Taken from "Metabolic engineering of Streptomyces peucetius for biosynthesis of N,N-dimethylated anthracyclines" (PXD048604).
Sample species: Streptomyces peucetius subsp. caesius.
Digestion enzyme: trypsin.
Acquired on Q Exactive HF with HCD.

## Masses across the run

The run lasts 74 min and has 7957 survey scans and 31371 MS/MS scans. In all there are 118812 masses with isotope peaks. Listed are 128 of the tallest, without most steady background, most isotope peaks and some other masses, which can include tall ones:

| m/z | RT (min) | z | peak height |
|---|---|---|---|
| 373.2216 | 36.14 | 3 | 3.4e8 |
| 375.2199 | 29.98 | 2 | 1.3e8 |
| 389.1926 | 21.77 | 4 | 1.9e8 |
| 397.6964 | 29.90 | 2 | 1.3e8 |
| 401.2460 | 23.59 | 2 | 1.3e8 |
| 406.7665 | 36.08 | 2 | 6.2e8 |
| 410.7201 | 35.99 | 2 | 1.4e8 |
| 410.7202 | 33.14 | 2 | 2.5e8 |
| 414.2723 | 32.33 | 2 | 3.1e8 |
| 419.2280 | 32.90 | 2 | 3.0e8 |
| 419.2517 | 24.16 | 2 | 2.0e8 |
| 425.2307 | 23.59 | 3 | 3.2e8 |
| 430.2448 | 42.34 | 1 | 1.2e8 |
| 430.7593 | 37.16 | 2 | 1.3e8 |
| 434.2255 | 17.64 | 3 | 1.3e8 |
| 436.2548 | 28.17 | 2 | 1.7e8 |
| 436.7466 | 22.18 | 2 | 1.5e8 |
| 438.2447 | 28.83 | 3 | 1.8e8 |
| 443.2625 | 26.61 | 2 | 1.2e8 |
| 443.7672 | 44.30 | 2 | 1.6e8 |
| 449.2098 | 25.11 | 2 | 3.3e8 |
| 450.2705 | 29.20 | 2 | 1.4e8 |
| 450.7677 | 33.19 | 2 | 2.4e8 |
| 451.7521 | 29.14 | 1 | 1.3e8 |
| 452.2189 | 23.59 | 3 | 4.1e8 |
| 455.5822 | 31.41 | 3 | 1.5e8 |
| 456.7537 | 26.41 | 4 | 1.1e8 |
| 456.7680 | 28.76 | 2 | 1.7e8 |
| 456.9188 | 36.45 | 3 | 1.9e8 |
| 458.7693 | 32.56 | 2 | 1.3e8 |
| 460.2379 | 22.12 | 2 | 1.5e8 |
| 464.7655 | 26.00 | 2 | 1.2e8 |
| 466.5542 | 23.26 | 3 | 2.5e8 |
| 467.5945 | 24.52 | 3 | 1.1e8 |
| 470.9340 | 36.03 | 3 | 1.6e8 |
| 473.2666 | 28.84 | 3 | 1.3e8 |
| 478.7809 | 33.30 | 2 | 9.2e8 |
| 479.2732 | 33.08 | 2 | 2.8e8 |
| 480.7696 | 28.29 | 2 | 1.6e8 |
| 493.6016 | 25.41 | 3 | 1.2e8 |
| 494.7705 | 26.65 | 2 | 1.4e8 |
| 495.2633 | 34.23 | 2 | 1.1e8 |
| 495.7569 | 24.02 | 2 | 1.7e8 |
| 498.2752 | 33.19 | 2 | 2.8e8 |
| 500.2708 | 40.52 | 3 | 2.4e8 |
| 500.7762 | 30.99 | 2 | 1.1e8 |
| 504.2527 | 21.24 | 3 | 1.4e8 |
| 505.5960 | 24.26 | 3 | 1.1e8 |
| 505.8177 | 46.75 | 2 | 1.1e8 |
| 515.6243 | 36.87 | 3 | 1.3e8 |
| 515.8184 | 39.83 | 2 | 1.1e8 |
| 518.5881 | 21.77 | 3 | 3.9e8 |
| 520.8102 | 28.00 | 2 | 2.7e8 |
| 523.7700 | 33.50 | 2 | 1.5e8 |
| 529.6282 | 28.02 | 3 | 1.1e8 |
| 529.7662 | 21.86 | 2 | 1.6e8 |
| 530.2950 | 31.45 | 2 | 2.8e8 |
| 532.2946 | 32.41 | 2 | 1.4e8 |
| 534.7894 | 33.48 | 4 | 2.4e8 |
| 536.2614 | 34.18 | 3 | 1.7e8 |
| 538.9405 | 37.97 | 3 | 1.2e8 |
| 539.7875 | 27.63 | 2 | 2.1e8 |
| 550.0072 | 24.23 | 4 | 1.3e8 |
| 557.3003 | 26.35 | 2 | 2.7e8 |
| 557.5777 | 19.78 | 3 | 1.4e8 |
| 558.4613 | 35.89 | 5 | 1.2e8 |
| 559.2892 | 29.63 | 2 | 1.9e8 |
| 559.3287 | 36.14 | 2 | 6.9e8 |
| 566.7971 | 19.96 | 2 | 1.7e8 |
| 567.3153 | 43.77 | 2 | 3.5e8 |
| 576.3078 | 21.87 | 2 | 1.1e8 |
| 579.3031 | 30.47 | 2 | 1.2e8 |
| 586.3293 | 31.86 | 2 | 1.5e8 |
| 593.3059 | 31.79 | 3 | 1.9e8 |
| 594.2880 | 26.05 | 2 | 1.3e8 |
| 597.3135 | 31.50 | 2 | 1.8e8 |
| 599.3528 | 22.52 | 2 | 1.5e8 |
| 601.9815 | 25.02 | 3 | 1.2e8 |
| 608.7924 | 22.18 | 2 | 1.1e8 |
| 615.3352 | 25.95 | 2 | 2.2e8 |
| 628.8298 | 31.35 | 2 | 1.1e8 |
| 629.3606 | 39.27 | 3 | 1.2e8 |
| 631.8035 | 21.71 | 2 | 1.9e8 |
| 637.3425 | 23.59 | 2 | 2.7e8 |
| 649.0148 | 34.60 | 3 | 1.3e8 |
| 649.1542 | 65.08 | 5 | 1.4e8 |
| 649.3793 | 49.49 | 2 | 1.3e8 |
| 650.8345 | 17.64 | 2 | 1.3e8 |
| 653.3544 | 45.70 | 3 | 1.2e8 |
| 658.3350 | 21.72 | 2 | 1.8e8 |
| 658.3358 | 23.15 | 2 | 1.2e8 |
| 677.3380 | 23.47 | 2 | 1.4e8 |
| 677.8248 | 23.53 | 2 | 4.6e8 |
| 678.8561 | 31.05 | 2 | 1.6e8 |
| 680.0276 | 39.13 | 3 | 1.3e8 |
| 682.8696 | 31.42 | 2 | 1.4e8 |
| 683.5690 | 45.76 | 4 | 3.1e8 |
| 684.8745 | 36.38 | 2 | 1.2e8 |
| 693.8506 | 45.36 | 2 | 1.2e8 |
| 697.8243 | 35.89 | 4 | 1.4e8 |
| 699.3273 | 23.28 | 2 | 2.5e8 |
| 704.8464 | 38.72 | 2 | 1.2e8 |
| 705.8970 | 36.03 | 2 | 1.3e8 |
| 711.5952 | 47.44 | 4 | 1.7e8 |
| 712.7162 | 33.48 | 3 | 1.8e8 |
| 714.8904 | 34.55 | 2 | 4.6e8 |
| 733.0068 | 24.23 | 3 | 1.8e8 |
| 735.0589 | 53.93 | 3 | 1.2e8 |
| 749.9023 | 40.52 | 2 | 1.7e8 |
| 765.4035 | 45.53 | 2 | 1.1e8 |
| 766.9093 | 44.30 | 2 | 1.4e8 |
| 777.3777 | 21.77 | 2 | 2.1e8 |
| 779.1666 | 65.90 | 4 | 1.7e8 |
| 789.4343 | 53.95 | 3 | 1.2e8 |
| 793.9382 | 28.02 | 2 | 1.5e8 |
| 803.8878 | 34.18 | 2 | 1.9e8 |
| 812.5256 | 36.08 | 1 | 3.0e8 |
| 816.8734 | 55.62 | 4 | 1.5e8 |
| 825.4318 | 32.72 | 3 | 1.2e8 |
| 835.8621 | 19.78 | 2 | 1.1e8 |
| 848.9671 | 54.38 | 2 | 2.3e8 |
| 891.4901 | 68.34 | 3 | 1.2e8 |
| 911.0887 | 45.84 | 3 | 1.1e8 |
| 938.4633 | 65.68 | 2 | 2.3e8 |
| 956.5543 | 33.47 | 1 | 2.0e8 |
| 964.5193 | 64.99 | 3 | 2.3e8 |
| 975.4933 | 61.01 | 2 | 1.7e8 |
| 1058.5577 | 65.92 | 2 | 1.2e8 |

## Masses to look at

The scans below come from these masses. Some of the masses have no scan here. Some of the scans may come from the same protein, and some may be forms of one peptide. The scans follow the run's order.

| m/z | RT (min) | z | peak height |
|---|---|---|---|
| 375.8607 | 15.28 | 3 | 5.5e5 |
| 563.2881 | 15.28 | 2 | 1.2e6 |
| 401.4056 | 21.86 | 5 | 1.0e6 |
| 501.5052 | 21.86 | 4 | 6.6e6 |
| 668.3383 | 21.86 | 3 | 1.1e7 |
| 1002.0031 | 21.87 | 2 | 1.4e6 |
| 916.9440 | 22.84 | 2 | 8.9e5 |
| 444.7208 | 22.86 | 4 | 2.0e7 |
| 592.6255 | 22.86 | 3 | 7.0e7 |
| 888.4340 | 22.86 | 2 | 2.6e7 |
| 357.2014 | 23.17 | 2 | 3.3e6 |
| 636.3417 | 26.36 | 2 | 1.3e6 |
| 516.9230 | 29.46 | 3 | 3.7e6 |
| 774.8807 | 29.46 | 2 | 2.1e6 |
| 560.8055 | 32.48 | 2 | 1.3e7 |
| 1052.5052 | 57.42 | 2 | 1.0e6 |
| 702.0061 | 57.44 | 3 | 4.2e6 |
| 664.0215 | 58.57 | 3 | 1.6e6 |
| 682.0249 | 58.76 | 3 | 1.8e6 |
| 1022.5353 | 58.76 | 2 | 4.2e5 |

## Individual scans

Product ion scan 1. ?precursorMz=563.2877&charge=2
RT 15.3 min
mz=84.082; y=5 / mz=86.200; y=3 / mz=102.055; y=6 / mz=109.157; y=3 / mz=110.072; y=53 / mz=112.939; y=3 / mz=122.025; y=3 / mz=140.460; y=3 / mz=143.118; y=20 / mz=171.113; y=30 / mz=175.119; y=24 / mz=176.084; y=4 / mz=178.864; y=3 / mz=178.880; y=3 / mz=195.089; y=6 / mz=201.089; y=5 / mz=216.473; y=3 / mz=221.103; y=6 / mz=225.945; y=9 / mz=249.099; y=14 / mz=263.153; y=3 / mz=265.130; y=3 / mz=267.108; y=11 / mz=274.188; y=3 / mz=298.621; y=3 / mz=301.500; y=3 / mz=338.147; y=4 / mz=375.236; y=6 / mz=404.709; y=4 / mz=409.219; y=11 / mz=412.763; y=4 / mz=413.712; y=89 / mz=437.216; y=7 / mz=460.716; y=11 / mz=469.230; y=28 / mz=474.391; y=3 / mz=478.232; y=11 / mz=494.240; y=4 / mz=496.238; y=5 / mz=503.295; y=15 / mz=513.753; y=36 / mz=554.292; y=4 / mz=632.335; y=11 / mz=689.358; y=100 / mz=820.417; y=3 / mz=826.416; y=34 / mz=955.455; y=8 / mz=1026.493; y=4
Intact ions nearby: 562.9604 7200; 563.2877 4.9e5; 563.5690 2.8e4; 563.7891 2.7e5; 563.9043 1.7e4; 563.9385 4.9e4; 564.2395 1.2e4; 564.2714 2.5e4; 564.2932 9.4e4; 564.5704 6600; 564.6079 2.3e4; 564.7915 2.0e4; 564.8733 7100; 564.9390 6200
Peak assignments:
* 175.12 = y1 +R
* 274.19 = y2 +V
* 375.24 = y3 +T
* 503.30 = y4 +Q
* 632.34 = y5 +E
* 689.36 = y6 +G
* 826.42 = y7 +H
* 413.71 = y7²⁺
* 955.46 = y8 +E
* 478.23 = y8²⁺
* 1026.49 = y9 +A
* 513.75 = y9²⁺
* 171.11 = b2 +VA
* 437.22 = b4 +EH
* 494.24 = b5 +G
* 404.71 = y7-H2O²⁺
* 469.23 = y8-H2O²⁺
* 143.12 = a2
* 409.22 = a4
* 195.09 = internal-HG
* 201.09 = internal-AE
* 249.10 = internal-EH-H2O
* 267.11 = internal-EH
* 338.15 = internal-AEH
* 102.06 = immonium E
* 110.07 = immonium H
Suggested sequence: VAEHGEQTVR, secure

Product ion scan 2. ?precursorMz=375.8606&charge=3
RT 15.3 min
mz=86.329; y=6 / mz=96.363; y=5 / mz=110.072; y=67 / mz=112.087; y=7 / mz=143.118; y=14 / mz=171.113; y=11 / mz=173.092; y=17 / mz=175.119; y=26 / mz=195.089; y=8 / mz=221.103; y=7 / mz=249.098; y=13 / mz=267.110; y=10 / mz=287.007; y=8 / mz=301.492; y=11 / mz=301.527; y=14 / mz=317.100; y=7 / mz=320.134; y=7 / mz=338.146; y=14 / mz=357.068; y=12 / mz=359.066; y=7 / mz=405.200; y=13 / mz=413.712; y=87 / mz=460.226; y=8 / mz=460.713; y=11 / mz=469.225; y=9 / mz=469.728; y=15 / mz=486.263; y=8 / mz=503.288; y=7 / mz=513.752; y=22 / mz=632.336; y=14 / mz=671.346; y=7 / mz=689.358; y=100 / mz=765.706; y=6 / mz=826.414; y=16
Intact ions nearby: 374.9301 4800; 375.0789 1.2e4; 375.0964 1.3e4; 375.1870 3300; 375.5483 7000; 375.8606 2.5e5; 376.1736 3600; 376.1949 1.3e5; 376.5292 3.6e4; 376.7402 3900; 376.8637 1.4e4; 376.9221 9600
Same neutral mass as scan 1, in a different charge state and at about the same time. Shared peaks include that scan's b2, y1, y5, y6, y7, y7²⁺ and y9²⁺.
Peak assignments:
* 175.12 = y1 +R
* 632.34 = y5
* 689.36 = y6 +G
* 826.41 = y7 +H
* 413.71 = y7²⁺
* 513.75 = y9²⁺ +AE
* 171.11 = b2 +VA
* 486.26 = y4-NH3
* 671.35 = y6-H2O
* 405.20 = y7-NH3²⁺
* 469.23 = y8-H2O²⁺
* 143.12 = a2
* 195.09 = internal-HG
* 249.10 = internal-EH-H2O
* 267.11 = internal-EH
* 320.13 = internal-AEH-H2O
* 338.15 = internal-AEH
* 110.07 = immonium H
* 112.09 = immonium R-NH3
Suggested sequence: VAEHGEQTVR, secure

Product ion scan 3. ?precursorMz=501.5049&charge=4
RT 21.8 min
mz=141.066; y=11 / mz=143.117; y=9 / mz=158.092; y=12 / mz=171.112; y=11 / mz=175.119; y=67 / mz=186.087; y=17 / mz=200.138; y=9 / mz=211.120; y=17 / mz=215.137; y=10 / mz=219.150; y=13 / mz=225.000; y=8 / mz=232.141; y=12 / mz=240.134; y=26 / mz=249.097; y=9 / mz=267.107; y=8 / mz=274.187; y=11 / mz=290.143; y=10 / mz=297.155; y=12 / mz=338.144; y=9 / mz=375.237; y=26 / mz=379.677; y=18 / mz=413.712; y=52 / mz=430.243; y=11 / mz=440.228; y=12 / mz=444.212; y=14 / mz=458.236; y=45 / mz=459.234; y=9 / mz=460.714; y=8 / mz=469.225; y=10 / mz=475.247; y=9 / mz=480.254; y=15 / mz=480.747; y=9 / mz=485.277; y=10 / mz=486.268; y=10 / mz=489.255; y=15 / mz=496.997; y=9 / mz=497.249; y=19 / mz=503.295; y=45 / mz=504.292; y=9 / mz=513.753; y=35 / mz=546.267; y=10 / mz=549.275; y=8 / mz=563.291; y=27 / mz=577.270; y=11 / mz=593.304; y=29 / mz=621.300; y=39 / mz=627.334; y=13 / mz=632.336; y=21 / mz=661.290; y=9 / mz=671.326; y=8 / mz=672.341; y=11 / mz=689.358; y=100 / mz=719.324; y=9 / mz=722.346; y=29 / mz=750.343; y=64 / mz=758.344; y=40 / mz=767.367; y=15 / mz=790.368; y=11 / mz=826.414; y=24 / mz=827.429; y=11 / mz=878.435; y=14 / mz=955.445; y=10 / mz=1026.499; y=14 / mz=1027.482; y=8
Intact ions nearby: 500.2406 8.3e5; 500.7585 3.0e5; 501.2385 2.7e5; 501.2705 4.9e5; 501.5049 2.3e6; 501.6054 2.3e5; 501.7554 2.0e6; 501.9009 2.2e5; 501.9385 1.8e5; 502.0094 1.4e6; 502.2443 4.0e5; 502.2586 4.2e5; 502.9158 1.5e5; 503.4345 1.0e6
Relative to scan 1, this peptide measures about 877.43 Da heavier. Recurring here: scan 1's y3, y4, y5, y6, y7, y7²⁺, y9 and y9²⁺.
Peak assignments:
* 175.12 = y1 +R
* 274.19 = y2 +V
* 375.24 = y3 +T
* 503.30 = y4 +Q
* 632.34 = y5 +E
* 689.36 = y6 +G
* 826.41 = y7 +H
* 413.71 = y7²⁺
* 1026.50 = y9 +AE
* 513.75 = y9²⁺
* 563.29 = y10²⁺ +V
* 627.33 = y11²⁺ +K
* 458.24 = b4
* 621.30 = b5 +Y
* 750.34 = b6 +E
* 878.44 = b7 +K
* 489.26 = b8²⁺ +V
* 158.09 = y1-NH3
* 486.27 = y4-NH3
* 469.23 = y8-H2O²⁺
* 211.12 = b2-NH3
* 440.23 = b4-H2O
* 480.25 = b8-H2O²⁺
* 480.75 = b8-NH3²⁺
* 430.24 = a4
* 593.30 = a5
* 722.35 = a6
* 497.00 = prec-H2O⁴⁺
* 497.25 = prec-NH3⁴⁺
* 143.12 = internal-VA-CO
* 171.11 = internal-VA
* 249.10 = internal-EH-H2O
* 267.11 = internal-EH
* 338.14 = internal-AEH
Suggested sequence: ARETYEKVAEHGEQTVR, secure

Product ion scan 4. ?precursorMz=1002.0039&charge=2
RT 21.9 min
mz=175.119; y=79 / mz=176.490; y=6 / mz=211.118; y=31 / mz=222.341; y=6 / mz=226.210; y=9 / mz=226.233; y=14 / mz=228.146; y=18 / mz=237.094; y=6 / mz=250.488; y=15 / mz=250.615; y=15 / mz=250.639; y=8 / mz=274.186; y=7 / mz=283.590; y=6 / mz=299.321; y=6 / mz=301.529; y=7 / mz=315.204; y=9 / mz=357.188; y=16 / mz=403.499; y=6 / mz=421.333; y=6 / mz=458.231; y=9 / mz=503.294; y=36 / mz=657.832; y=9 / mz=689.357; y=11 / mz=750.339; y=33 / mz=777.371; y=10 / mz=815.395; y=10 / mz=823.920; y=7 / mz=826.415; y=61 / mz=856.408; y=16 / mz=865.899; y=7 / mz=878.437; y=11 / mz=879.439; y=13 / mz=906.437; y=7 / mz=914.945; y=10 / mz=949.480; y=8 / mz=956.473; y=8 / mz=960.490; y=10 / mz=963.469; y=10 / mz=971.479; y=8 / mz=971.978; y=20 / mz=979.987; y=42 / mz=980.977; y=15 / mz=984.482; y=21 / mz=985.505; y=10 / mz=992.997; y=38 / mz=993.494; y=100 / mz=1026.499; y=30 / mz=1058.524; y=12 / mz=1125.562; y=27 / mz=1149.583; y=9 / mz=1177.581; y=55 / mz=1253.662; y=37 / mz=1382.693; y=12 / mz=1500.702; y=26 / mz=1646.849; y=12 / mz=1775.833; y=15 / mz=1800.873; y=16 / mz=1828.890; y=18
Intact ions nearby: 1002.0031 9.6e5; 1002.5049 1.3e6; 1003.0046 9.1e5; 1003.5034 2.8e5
Same neutral mass as scan 3, in a different charge state and at about the same time. Recurring here: scan 3's b6, b7, y1, y2, y4, y6, y7 and y9.
Peak assignments:
* 175.12 = y1 +R
* 274.19 = y2 +V
* 503.29 = y4 +QT
* 689.36 = y6 +GE
* 826.42 = y7 +H
* 1026.50 = y9 +AE
* 1125.56 = y10 +V
* 1253.66 = y11 +K
* 1382.69 = y12 +E
* 823.92 = y14²⁺ +TY
* 1775.83 = y15 +E
* 228.15 = b2 +AR
* 357.19 = b3 +E
* 458.23 = b4 +T
* 750.34 = b6 +YE
* 878.44 = b7 +K
* 1177.58 = b10 +VAE
* 657.83 = b11²⁺ +H
* 1500.70 = b13 +GE
* 1828.89 = b16 +QTV
* 914.95 = b16²⁺
* 815.40 = y14-NH3²⁺
* 879.44 = y15-H2O²⁺
* 211.12 = b2-NH3
* 960.49 = b8-NH3
* 856.41 = b15-H2O²⁺
* 906.44 = b16-NH3²⁺
* 1149.58 = a10
* 993.00 = prec-H2O²⁺
* 993.49 = prec-NH3²⁺
Suggested sequence: ARETYEKVAEHGEQTVR, secure

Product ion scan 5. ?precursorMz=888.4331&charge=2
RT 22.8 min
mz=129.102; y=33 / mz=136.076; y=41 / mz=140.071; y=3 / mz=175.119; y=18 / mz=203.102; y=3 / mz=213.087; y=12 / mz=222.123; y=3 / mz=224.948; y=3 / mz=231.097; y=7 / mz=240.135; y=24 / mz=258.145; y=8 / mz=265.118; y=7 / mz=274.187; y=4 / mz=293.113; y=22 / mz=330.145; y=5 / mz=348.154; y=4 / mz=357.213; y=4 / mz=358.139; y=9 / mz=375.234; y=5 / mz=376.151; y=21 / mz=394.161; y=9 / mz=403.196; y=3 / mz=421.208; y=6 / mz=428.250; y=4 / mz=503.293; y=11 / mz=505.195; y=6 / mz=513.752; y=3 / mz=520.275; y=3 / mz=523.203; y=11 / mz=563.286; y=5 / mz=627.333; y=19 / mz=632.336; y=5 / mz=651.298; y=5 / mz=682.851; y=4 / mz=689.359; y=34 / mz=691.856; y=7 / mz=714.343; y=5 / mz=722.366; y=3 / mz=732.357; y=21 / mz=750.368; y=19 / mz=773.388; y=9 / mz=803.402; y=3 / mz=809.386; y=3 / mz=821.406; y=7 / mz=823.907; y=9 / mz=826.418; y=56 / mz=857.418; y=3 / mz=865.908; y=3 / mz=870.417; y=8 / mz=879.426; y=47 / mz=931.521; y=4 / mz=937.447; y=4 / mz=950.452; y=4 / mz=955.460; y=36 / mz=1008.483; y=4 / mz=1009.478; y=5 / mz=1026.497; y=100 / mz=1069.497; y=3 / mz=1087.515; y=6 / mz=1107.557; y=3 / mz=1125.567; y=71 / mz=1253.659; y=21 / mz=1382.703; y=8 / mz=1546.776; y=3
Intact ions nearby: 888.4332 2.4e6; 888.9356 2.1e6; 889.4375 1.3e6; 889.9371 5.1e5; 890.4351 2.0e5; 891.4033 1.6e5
Against scan 3, the neutral mass is about 227.14 Da lighter. Shared peaks include that scan's y4, y5, y6, y7, y9, y9²⁺, y10²⁺ and y11²⁺. Shifted by that mass: scan 3's b4 to 231.10 (b2 here), b5 to 394.16 (b3 here), b6 to 523.20 (b4 here), b7 to 651.30 (b5 here).
Peak assignments:
* 175.12 = y1 +R
* 274.19 = y2 +V
* 375.23 = y3 +T
* 503.29 = y4 +Q
* 632.34 = y5 +E
* 689.36 = y6 +G
* 826.42 = y7 +H
* 955.46 = y8 +E
* 1026.50 = y9 +A
* 513.75 = y9²⁺
* 1125.57 = y10 +V
* 563.29 = y10²⁺
* 1253.66 = y11 +K
* 627.33 = y11²⁺
* 1382.70 = y12 +E
* 691.86 = y12²⁺
* 773.39 = y13²⁺ +Y
* 823.91 = y14²⁺ +T
* 231.10 = b2 +ET
* 394.16 = b3 +Y
* 523.20 = b4 +E
* 651.30 = b5 +K
* 750.37 = b6 +V
* 821.41 = b7 +A
* 950.45 = b8 +E
* 1087.52 = b9 +H
* 809.39 = y7-NH3
* 937.45 = y8-H2O
* 1008.48 = y9-H2O
* 1009.48 = y9-NH3
* 1107.56 = y10-H2O
* 682.85 = y12-H2O²⁺
* 213.09 = b2-H2O
* 376.15 = b3-H2O
* 505.20 = b4-H2O
* 732.36 = b6-H2O
* 803.40 = b7-H2O
* 1069.50 = b9-H2O
* 203.10 = a2
* 879.43 = prec-H2O²⁺
* 240.14 = internal-EK-H2O
* 258.15 = internal-EK
* 265.12 = internal-TY
* 293.11 = internal-YE
* 357.21 = internal-EKV
* 403.20 = internal-YEK-H2O
* 421.21 = internal-YEK
* 428.25 = internal-EKVA
* 520.28 = internal-YEKV
* 136.08 = immonium Y
Suggested sequence: ETYEKVAEHGEQTVR, secure

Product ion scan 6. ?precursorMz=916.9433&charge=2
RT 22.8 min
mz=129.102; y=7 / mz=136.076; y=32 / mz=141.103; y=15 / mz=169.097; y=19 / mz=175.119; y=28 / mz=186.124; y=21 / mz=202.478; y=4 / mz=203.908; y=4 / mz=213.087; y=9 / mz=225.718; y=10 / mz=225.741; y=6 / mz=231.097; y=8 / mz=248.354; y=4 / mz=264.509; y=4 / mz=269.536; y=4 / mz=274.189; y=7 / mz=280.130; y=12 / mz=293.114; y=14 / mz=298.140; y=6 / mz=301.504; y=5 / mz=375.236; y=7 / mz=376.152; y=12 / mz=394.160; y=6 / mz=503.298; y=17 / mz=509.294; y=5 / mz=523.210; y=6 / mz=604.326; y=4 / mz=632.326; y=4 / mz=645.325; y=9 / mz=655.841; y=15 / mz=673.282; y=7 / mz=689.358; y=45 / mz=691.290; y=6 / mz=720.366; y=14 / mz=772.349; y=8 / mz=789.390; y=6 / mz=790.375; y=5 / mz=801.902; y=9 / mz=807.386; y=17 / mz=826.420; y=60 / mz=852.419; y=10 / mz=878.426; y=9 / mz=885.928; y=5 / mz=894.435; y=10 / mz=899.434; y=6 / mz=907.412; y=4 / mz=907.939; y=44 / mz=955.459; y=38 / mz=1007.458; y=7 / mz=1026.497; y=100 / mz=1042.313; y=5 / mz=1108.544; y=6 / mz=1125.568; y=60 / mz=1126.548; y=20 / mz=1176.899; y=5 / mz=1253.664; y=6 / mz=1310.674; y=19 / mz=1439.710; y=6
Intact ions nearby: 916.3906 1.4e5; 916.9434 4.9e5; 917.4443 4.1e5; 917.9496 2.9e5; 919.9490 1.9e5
Relative to scan 5, this peptide measures about 57.02 Da heavier. Recurring here: scan 5's y3, y4, y5, y6, y7, y8, y9 and y10. Moved by the same mass, divided by the ion's charge: scan 5's b6 to 807.39, b7 to 878.43, b8 to 1007.46, y11 to 1310.67, y11²⁺ to 655.84.
Peak assignments:
* 175.12 = y1 +R
* 274.19 = y2 +V
* 375.24 = y3 +T
* 503.30 = y4 +Q
* 632.33 = y5 +E
* 689.36 = y6 +G
* 826.42 = y7 +H
* 955.46 = y8 +E
* 1026.50 = y9 +A
* 1125.57 = y10 +V
* 1310.67 = y11 +K[+57.0215]
* 655.84 = y11²⁺
* 1439.71 = y12 +E
* 720.37 = y12²⁺
* 801.90 = y13²⁺ +Y
* 852.42 = y14²⁺ +T
* 231.10 = b2 +ET
* 394.16 = b3 +Y
* 523.21 = b4 +E
* 807.39 = b6 +K[+57.0215]V
* 878.43 = b7 +A
* 1007.46 = b8 +E
* 1108.54 = y10-NH3
* 213.09 = b2-H2O
* 376.15 = b3-H2O
* 691.29 = b5-NH3
* 789.39 = b6-H2O
* 790.38 = b6-NH3
* 907.94 = prec-H2O²⁺
* 293.11 = internal-YE
* 136.08 = immonium Y
Suggested sequence: ETYEK[+57.0215]VAEHGEQTVR, favoured

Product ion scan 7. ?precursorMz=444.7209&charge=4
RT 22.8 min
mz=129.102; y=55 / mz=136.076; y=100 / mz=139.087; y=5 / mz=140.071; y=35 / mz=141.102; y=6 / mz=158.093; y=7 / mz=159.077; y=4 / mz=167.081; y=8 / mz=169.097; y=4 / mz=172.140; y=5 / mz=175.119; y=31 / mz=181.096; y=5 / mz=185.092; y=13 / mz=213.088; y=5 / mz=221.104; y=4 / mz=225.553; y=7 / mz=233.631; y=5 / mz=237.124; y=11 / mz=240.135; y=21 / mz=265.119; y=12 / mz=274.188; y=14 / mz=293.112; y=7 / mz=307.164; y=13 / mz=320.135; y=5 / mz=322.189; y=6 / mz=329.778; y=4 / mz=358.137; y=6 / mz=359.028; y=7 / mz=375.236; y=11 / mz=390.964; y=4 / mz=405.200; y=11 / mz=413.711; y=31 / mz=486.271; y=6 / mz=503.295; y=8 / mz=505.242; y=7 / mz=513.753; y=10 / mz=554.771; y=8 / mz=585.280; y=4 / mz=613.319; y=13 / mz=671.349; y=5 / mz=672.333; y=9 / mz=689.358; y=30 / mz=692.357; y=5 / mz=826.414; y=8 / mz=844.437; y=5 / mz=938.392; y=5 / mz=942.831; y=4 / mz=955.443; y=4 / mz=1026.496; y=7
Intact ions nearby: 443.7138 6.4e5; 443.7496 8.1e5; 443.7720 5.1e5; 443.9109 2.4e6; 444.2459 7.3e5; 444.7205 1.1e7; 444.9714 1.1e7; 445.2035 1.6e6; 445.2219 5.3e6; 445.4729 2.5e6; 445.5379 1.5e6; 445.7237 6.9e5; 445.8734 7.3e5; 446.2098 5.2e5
The same neutral mass as scan 5, at another charge and at about the same time. Shared peaks include that scan's y1, y2, y3, y4, y6, y7, y9 and y9²⁺.
Peak assignments:
* 175.12 = y1 +R
* 274.19 = y2 +V
* 375.24 = y3 +T
* 503.30 = y4 +Q
* 689.36 = y6 +GE
* 826.41 = y7 +H
* 413.71 = y7²⁺
* 1026.50 = y9 +AE
* 513.75 = y9²⁺
* 158.09 = y1-NH3
* 486.27 = y4-NH3
* 671.35 = y6-H2O
* 672.33 = y6-NH3
* 405.20 = y7-NH3²⁺
* 505.24 = y9-NH3²⁺
* 554.77 = y10-NH3²⁺
* 213.09 = b2-H2O
* 237.12 = internal-TY-CO
* 265.12 = internal-TY
* 293.11 = internal-YE
* 136.08 = immonium Y
Suggested sequence: ETYEKVAEHGEQTVR, secure

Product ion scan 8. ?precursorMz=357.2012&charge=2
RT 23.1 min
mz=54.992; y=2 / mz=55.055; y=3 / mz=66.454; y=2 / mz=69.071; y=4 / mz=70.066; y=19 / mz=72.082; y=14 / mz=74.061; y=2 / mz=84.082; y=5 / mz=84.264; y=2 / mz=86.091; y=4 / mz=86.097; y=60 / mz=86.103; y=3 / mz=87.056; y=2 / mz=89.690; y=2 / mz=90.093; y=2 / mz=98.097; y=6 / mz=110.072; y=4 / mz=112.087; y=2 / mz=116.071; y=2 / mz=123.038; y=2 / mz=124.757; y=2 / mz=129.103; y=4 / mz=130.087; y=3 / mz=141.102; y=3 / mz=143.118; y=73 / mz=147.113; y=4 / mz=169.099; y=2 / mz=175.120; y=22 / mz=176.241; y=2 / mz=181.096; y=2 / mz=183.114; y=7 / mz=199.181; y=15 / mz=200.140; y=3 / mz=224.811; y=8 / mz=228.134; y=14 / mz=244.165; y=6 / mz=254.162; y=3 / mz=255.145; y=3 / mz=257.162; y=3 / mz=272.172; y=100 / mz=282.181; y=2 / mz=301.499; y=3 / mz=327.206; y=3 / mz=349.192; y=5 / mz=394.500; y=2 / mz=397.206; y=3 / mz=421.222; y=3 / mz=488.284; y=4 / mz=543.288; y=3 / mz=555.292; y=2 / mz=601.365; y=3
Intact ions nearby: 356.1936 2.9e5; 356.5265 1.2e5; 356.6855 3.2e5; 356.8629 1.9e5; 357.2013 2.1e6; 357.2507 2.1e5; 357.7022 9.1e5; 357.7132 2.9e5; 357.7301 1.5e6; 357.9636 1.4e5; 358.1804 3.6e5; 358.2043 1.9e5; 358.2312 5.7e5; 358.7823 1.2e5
Peak assignments: nothing assigned
Suggested sequence: unassigned

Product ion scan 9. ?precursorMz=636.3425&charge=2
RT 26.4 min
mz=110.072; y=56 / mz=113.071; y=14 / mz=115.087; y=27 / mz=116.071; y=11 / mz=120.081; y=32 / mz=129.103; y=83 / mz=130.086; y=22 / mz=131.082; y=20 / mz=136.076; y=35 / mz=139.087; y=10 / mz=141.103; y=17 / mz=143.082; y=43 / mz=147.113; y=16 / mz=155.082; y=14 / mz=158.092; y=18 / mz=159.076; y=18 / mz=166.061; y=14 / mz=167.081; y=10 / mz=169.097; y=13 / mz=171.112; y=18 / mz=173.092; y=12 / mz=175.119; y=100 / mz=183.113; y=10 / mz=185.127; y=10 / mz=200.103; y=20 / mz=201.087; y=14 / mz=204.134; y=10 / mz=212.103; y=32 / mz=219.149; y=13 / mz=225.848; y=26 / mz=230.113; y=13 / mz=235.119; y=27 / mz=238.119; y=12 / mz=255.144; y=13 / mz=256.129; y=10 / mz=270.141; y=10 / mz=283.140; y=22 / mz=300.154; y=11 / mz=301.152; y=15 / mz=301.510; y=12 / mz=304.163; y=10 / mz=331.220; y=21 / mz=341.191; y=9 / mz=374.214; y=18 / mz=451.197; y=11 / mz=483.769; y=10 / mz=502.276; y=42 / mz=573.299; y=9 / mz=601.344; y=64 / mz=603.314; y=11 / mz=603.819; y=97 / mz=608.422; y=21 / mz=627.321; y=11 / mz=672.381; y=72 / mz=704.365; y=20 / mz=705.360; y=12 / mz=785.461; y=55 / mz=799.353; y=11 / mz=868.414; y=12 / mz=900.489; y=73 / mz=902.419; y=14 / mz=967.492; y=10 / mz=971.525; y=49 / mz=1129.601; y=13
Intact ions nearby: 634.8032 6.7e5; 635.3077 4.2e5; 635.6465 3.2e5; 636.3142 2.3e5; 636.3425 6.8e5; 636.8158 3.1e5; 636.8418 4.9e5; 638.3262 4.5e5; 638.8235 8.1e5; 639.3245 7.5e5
Peak assignments:
* 175.12 = y1 +R
* 374.21 = y3 +QA
* 502.28 = y4 +Q
* 601.34 = y5 +V
* 672.38 = y6 +A
* 785.46 = y7 +L
* 900.49 = y8 +D
* 971.53 = y9 +A
* 1129.60 = y11 +GT
* 143.08 = b2 +AA
* 200.10 = b3 +G
* 301.15 = b4 +T
* 158.09 = y1-NH3
* 283.14 = b4-H2O
* 115.09 = a2
* 131.08 = internal-GT-CO
* 155.08 = internal-TA-H2O
* 159.08 = internal-GT
* 171.11 = internal-AV
* 173.09 = internal-TA
* 212.10 = internal-AGT-H2O
* 230.11 = internal-AGT
* 300.15 = internal-ADL
Suggested sequence: AAGTADLAVQQAR, secure

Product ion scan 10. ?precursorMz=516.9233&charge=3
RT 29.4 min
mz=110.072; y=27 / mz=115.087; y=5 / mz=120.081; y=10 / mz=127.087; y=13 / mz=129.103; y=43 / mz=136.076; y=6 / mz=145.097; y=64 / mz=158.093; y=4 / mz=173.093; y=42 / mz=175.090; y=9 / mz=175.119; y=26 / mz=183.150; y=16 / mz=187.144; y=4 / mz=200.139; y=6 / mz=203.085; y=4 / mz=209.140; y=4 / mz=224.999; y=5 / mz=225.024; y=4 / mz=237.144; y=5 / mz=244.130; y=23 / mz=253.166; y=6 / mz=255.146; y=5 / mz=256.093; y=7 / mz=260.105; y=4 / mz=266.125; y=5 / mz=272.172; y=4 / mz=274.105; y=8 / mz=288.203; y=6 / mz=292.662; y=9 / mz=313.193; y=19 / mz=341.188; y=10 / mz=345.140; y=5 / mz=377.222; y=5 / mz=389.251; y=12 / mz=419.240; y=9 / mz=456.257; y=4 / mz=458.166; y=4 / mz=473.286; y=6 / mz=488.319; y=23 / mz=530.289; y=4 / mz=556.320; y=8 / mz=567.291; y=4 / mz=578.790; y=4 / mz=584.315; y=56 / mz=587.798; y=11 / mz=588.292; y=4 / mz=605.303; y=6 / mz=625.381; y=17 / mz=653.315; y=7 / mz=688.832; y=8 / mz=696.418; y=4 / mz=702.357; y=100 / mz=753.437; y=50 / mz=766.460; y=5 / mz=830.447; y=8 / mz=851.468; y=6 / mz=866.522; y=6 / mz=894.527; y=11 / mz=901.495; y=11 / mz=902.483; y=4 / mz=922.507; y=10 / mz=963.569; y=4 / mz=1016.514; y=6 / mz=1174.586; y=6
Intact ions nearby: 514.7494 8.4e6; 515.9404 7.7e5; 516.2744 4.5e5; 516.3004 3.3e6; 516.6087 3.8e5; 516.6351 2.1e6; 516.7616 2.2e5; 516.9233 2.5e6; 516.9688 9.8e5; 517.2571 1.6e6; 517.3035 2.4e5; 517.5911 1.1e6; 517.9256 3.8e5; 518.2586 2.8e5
Peak assignments:
* 175.12 = y1 +R
* 272.17 = y2 +P
* 419.24 = y3 +F
* 605.30 = y5 +GE
* 702.36 = y6 +P
* 830.45 = y7 +K
* 901.50 = y8 +A
* 1016.51 = y9 +D
* 1174.59 = y11 +GT
* 587.80 = y11²⁺
* 653.32 = y12²⁺ +M
* 688.83 = y13²⁺ +A
* 173.09 = b2 +TA
* 244.13 = b3 +A
* 158.09 = y1-NH3
* 255.15 = y2-NH3
* 578.79 = y11-H2O²⁺
* 145.10 = a2
* 175.09 = internal-AM-CO
* 200.14 = internal-AK
* 203.09 = internal-AM
* 256.09 = internal-GTD-H2O
* 260.11 = internal-AMG
* 274.11 = internal-GTD
* 345.14 = internal-GTDA
* 120.08 = immonium F
Suggested sequence: TAAMGTDAKPGEFPR, secure
Looks chimeric with: LREGQPIGAHVTLR (3+), giving y2 288.20, y3 389.25, b4 456.26, y4 488.32, b5 584.32, y5 625.38, y6 696.42, y7 753.44, b8 851.47, y8 866.52, b9 922.51, y9 963.57

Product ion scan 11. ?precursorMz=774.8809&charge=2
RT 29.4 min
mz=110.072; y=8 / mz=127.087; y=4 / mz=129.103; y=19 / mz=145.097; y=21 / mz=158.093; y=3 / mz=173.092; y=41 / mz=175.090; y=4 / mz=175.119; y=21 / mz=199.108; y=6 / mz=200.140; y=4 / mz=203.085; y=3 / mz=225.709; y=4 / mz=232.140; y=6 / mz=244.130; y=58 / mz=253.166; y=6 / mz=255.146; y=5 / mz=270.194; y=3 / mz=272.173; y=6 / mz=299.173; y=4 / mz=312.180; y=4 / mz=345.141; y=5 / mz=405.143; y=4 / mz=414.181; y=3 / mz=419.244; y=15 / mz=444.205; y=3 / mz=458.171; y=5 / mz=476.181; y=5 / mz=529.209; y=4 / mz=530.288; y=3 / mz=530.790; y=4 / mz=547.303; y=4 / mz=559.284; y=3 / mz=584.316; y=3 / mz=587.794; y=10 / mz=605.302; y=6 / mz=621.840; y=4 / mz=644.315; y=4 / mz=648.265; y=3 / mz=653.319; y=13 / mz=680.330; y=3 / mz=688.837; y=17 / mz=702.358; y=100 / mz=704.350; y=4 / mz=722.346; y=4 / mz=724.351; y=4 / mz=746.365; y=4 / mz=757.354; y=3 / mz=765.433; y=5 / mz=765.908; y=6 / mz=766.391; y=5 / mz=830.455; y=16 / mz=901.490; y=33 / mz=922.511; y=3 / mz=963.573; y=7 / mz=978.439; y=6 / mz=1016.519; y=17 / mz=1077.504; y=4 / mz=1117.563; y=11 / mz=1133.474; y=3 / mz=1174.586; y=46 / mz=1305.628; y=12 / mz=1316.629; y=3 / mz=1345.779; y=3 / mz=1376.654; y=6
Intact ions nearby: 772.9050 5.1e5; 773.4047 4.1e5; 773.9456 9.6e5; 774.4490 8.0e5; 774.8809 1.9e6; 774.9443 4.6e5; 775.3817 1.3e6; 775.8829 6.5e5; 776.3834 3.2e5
Same neutral mass as scan 10, in a different charge state and at about the same time. The peaks in common include scan 10's y6, y7, y8, y9, y11, y11²⁺, y12²⁺ and y13²⁺.
Peak assignments:
* 175.12 = y1 +R
* 272.17 = y2 +P
* 419.24 = y3 +F
* 605.30 = y5 +GE
* 702.36 = y6 +P
* 830.46 = y7 +K
* 901.49 = y8 +A
* 1016.52 = y9 +D
* 1117.56 = y10 +T
* 559.28 = y10²⁺
* 1174.59 = y11 +G
* 587.79 = y11²⁺
* 1305.63 = y12 +M
* 653.32 = y12²⁺
* 1376.65 = y13 +A
* 688.84 = y13²⁺
* 724.35 = y14²⁺ +A
* 173.09 = b2 +TA
* 244.13 = b3 +A
* 648.27 = b7
* 158.09 = y1-NH3
* 255.15 = y2-NH3
* 644.32 = y12-H2O²⁺
* 680.33 = y13-NH3²⁺
* 414.18 = b5-H2O
* 145.10 = a2
* 175.09 = internal-AM-CO
* 200.14 = internal-AK
* 203.09 = internal-AM
* 345.14 = internal-GTDA
* 405.14 = internal-MGTD
Suggested sequence: TAAMGTDAKPGEFPR, secure

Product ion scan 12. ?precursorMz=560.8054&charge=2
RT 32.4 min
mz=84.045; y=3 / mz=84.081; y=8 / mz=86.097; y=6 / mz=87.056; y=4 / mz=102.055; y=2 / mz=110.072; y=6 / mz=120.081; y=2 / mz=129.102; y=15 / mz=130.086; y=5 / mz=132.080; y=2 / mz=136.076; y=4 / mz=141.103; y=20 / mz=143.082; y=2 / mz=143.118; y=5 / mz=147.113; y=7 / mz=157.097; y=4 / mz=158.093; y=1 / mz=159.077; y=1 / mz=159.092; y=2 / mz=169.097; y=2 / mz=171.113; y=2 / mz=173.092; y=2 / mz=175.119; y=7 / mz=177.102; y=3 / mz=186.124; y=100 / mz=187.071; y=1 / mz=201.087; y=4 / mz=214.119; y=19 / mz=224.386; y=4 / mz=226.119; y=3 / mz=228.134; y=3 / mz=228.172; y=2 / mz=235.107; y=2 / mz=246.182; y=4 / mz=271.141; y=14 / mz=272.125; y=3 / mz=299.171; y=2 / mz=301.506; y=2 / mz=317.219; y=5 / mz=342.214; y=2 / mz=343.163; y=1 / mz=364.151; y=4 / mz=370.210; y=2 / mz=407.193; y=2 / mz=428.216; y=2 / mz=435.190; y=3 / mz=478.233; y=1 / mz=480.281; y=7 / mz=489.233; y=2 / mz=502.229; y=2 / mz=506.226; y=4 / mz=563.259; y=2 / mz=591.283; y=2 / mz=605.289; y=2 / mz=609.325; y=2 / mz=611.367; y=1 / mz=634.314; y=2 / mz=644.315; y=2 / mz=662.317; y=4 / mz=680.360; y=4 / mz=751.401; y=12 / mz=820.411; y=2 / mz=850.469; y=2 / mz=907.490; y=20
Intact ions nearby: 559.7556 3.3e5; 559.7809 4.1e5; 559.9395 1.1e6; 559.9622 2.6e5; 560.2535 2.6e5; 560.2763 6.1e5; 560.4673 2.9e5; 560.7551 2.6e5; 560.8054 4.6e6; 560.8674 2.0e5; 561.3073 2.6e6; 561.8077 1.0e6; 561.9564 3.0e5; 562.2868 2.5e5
Peak assignments:
* 147.11 = y1 +K
* 246.18 = y2 +V
* 317.22 = y3 +A
* 480.28 = y4 +Y
* 609.33 = y5 +E
* 680.36 = y6 +A
* 751.40 = y7 +A
* 850.47 = y8 +V
* 907.49 = y9 +G
* 214.12 = b2 +[+57.0215]-GV
* 271.14 = b3 +G
* 370.21 = b4 +V
* 129.10 = y1-H2O
* 130.09 = y1-NH3
* 228.17 = y2-H2O
* 87.06 = a1
* 186.12 = a2
* 342.21 = a4
* 143.08 = internal-AA
* 143.12 = internal-VA-CO
* 157.10 = internal-VG
* 171.11 = internal-VA
* 173.09 = internal-AE-CO
* 201.09 = internal-AE
* 228.13 = internal-GVA
* 235.11 = internal-YA
* 272.13 = internal-AAE
* 299.17 = internal-GVAA
* 364.15 = internal-AEY
* 435.19 = internal-AAEY
* 84.05 = immonium E-H2O
* 84.08 = immonium K-NH3
* 102.06 = immonium E
* 136.08 = immonium Y
Suggested sequence: [+57.0215]-GVGVAAEYAVK, favoured

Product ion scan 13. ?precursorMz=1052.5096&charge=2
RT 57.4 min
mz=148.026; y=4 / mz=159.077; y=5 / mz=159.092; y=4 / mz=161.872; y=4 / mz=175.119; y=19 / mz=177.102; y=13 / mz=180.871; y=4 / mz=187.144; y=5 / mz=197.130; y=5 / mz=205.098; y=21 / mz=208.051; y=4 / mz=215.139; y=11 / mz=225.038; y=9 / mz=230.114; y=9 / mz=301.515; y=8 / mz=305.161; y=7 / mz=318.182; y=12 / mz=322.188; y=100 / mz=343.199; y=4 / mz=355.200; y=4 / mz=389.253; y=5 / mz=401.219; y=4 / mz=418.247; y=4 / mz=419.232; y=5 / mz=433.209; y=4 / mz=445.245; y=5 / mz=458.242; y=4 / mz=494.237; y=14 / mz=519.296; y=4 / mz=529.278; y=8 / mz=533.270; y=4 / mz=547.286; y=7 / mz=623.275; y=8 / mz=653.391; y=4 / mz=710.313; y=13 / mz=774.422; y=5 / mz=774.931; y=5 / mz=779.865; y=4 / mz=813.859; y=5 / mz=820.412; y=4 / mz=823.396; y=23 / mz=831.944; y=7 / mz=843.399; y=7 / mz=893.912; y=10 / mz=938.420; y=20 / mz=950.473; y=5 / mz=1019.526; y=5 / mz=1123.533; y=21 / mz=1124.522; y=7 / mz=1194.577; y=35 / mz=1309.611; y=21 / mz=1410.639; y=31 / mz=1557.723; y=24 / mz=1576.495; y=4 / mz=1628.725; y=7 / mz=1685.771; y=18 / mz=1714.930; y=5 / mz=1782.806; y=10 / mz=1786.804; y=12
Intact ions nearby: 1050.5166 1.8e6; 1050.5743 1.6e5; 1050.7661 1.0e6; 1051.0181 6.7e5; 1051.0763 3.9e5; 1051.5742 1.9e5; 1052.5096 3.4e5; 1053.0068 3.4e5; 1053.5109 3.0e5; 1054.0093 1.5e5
Peak assignments:
* 175.12 = y1 +R
* 322.19 = y2 +F
* 494.24 = y4 +GD
* 623.28 = y5 +E
* 710.31 = y6 +S
* 823.40 = y7 +L
* 938.42 = y8 +D
* 1123.53 = y10 +GK
* 1194.58 = y11 +A
* 1309.61 = y12 +D
* 1410.64 = y13 +T
* 1557.72 = y14 +F
* 1628.73 = y15 +A
* 1685.77 = y16 +G
* 843.40 = y16²⁺
* 1786.80 = y17 +T
* 893.91 = y17²⁺
* 950.47 = y18²⁺ +L
* 205.10 = b2 +GF
* 318.18 = b3 +L
* 419.23 = b4 +T
* 547.29 = b6 +GA
* 1782.81 = b18
* 305.16 = y2-NH3
* 401.22 = b4-H2O
* 458.24 = b5-H2O
* 529.28 = b6-H2O
* 177.10 = a2
* 519.30 = a6
* 159.08 = internal-TG
* 187.14 = internal-LT-CO
* 197.13 = internal-LT-H2O
* 215.14 = internal-LT
* 230.11 = internal-TGA
* 343.20 = internal-LTGA
Suggested sequence: GFLTGAFTDAGKDLSEGDFR, secure

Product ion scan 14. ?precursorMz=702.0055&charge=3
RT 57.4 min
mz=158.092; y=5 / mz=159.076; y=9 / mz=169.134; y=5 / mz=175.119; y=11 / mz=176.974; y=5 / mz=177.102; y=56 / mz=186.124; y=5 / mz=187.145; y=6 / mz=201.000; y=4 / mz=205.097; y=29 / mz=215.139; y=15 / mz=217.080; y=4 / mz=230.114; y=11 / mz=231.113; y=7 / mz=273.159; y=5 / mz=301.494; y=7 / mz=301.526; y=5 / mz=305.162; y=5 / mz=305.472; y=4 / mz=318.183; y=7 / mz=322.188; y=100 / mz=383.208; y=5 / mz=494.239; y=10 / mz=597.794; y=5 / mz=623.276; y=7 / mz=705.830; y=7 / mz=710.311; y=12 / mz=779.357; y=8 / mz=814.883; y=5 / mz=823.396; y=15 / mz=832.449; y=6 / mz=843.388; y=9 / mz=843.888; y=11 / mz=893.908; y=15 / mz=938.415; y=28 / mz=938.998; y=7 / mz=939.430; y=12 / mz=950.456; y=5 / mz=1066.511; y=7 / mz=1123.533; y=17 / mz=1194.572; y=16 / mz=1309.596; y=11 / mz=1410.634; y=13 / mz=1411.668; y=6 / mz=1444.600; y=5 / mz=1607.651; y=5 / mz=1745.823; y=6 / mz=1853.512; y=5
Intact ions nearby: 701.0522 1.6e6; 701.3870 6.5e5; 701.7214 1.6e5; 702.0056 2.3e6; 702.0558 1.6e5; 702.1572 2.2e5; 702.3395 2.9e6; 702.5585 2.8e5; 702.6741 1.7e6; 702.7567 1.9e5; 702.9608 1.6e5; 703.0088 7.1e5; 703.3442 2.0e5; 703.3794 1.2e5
Same neutral mass as scan 13, in a different charge state and at about the same time. Recurring here: scan 13's y8, y10, y11, y12, y13, y16²⁺, y17²⁺ and y18²⁺.
Peak assignments:
* 175.12 = y1 +R
* 322.19 = y2 +F
* 494.24 = y4 +GD
* 623.28 = y5 +E
* 710.31 = y6 +S
* 823.40 = y7 +L
* 938.42 = y8 +D
* 1066.51 = y9 +K
* 1123.53 = y10 +G
* 1194.57 = y11 +A
* 597.79 = y11²⁺
* 1309.60 = y12 +D
* 1410.63 = y13 +T
* 705.83 = y13²⁺
* 779.36 = y14²⁺ +F
* 814.88 = y15²⁺ +A
* 843.39 = y16²⁺ +G
* 893.91 = y17²⁺ +T
* 950.46 = y18²⁺ +L
* 205.10 = b2 +GF
* 318.18 = b3 +L
* 158.09 = y1-NH3
* 305.16 = y2-NH3
* 177.10 = a2
* 159.08 = internal-TG
* 186.12 = internal-GK
* 187.15 = internal-LT-CO
* 215.14 = internal-LT
* 217.08 = internal-TD
* 230.11 = internal-TGA
* 843.89 = y16²⁺+i
Suggested sequence: GFLTGAFTDAGKDLSEGDFR, secure

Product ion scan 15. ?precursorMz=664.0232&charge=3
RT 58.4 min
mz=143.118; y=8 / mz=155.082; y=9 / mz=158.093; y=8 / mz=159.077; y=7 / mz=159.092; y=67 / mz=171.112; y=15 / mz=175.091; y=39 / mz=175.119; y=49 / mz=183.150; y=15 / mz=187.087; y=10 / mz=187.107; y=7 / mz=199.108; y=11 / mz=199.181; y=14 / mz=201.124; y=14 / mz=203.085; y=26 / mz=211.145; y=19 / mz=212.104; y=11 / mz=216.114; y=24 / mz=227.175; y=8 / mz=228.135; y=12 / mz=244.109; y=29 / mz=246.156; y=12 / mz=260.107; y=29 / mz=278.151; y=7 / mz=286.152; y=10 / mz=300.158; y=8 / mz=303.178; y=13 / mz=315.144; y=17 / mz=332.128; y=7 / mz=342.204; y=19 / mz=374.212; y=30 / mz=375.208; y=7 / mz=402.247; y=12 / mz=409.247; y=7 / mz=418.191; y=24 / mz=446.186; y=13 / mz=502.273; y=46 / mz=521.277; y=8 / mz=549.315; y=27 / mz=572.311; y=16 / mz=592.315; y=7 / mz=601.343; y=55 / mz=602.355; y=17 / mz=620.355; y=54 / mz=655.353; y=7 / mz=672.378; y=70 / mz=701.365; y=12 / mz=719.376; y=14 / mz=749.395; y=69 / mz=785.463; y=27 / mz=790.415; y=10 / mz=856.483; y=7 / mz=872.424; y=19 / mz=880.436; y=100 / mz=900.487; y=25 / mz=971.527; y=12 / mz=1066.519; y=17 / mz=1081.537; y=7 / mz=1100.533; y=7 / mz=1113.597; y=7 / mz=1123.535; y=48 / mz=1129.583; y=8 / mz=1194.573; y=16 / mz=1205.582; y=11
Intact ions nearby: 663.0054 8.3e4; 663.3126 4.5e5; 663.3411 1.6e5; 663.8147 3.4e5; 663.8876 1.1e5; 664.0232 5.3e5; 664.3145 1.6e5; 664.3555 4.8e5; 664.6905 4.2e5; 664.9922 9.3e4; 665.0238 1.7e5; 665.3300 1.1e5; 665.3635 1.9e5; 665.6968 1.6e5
Relative to scan 9, this peptide measures about 718.38 Da heavier. Recurring here: that scan's y3, y4, y5, y6, y7, y8, y9 and y11.
Peak assignments:
* 175.12 = y1 +R
* 246.16 = y2 +A
* 374.21 = y3 +Q
* 502.27 = y4 +Q
* 601.34 = y5 +V
* 672.38 = y6 +A
* 785.46 = y7 +L
* 900.49 = y8 +D
* 971.53 = y9 +A
* 1129.58 = y11 +GT
* 199.11 = b2 +PT
* 409.25 = b4 +PL
* 572.31 = b5 +Y
* 719.38 = b6 +F
* 790.42 = b7 +A
* 1205.58 = b12
* 158.09 = y1-NH3
* 655.35 = y6-NH3
* 592.32 = y12-NH3²⁺
* 278.15 = b3-H2O
* 701.37 = b6-H2O
* 171.11 = a2
* 300.16 = internal-ADL
* 521.28 = internal-PLYF
Suggested sequence: PTPLYFAAGTADLAVQQAR, secure

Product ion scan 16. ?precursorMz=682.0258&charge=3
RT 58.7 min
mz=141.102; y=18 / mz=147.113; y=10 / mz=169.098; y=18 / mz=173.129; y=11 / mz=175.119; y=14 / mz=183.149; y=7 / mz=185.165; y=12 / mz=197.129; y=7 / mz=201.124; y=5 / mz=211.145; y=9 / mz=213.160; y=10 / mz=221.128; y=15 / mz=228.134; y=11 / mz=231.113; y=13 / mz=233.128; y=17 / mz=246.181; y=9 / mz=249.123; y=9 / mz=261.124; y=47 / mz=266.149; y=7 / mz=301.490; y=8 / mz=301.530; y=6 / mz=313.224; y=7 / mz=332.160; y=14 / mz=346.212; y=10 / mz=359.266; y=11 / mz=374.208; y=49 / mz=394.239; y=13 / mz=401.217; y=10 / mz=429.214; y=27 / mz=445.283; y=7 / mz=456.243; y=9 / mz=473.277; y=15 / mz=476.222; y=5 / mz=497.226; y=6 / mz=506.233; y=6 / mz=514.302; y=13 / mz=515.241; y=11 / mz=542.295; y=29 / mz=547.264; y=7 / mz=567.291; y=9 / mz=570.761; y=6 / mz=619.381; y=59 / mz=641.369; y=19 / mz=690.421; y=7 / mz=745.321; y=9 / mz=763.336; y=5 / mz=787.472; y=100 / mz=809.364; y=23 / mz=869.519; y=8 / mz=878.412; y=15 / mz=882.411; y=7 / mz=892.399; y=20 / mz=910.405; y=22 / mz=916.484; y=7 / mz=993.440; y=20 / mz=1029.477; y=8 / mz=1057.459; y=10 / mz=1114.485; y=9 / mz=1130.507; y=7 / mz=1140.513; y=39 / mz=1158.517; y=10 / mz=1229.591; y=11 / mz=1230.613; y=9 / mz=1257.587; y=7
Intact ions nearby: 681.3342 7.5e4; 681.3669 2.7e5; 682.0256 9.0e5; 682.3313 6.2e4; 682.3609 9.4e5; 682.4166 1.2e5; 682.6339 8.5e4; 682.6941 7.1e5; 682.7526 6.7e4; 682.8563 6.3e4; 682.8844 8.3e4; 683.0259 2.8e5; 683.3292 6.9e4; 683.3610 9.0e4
Peak assignments:
* 147.11 = y1 +K
* 246.18 = y2 +V
* 359.27 = y3 +I
* 619.38 = y5 +PY
* 690.42 = y6 +A
* 787.47 = y7 +P
* 394.24 = y7²⁺
* 476.22 = b4
* 809.36 = b7 +FGE
* 910.41 = b8 +T
* 1057.46 = b9 +F
* 1158.52 = b10 +T
* 1257.59 = b11 +V
* 869.52 = y8-NH3
* 892.40 = b8-H2O
* 1140.51 = b10-H2O
* 570.76 = b10-H2O²⁺
* 882.41 = a8
* 1029.48 = a9
* 1229.59 = a11
* 266.15 = internal-PAP
* 332.16 = internal-APY
* 374.21 = internal-PYI
* 429.21 = internal-PAPY
* 473.28 = internal-PYIV
* 542.30 = internal-PAPYI
* 641.37 = internal-PAPYIV
Suggested sequence: FN[+0.9840]GRFGETFTVPAPYIVK, probable

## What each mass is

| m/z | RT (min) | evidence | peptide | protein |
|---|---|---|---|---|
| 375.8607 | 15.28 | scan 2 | VAEHGEQTVR | Heparin-binding hemagglutinin (A0ABY6I8D3) |
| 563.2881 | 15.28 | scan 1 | VAEHGEQTVR | Heparin-binding hemagglutinin (A0ABY6I8D3) |
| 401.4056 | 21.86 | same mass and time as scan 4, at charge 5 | ARETYEKVAEHGEQTVR | Heparin-binding hemagglutinin (A0ABY6I8D3) |
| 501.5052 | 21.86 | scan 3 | ARETYEKVAEHGEQTVR | Heparin-binding hemagglutinin (A0ABY6I8D3) |
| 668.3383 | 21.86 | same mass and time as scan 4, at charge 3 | ARETYEKVAEHGEQTVR | Heparin-binding hemagglutinin (A0ABY6I8D3) |
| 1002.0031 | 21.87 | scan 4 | ARETYEKVAEHGEQTVR | Heparin-binding hemagglutinin (A0ABY6I8D3) |
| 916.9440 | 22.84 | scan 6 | ETYEK[+57.0215]VAEHGEQTVR (uncertain) | Heparin-binding hemagglutinin (A0ABY6I8D3), if the peptide is right |
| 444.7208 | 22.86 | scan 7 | ETYEKVAEHGEQTVR | Heparin-binding hemagglutinin (A0ABY6I8D3) |
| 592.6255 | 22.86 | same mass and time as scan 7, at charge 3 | ETYEKVAEHGEQTVR | Heparin-binding hemagglutinin (A0ABY6I8D3) |
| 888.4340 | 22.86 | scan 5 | ETYEKVAEHGEQTVR | Heparin-binding hemagglutinin (A0ABY6I8D3) |
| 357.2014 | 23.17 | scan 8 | not assigned | - |
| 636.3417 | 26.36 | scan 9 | AAGTADLAVQQAR | Heparin-binding hemagglutinin (A0ABY6I8D3) |
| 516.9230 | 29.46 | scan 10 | TAAMGTDAKPGEFPR | - |
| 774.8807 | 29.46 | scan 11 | TAAMGTDAKPGEFPR | - |
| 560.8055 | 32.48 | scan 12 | [+57.0215]-GVGVAAEYAVK (uncertain) | Heparin-binding hemagglutinin (A0ABY6I8D3), if the peptide is right |
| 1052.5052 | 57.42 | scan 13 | GFLTGAFTDAGKDLSEGDFR | - |
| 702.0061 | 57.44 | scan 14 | GFLTGAFTDAGKDLSEGDFR | - |
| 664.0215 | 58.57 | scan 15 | PTPLYFAAGTADLAVQQAR | Heparin-binding hemagglutinin (A0ABY6I8D3) |
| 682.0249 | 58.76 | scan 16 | FN[+0.9840]GRFGETFTVPAPYIVK | - |
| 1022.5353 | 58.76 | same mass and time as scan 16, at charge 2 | FN[+0.9840]GRFGETFTVPAPYIVK | - |

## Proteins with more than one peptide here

- Scans 1, 2, 3, 4, 5, 7, 9 and 15: 5 peptides of Heparin-binding hemagglutinin (OGH68_16720, A0ABY6I8D3). These scans cover residues 14-32 and 115-131 of its 204 residues. Scans 6 and 12 may belong here too.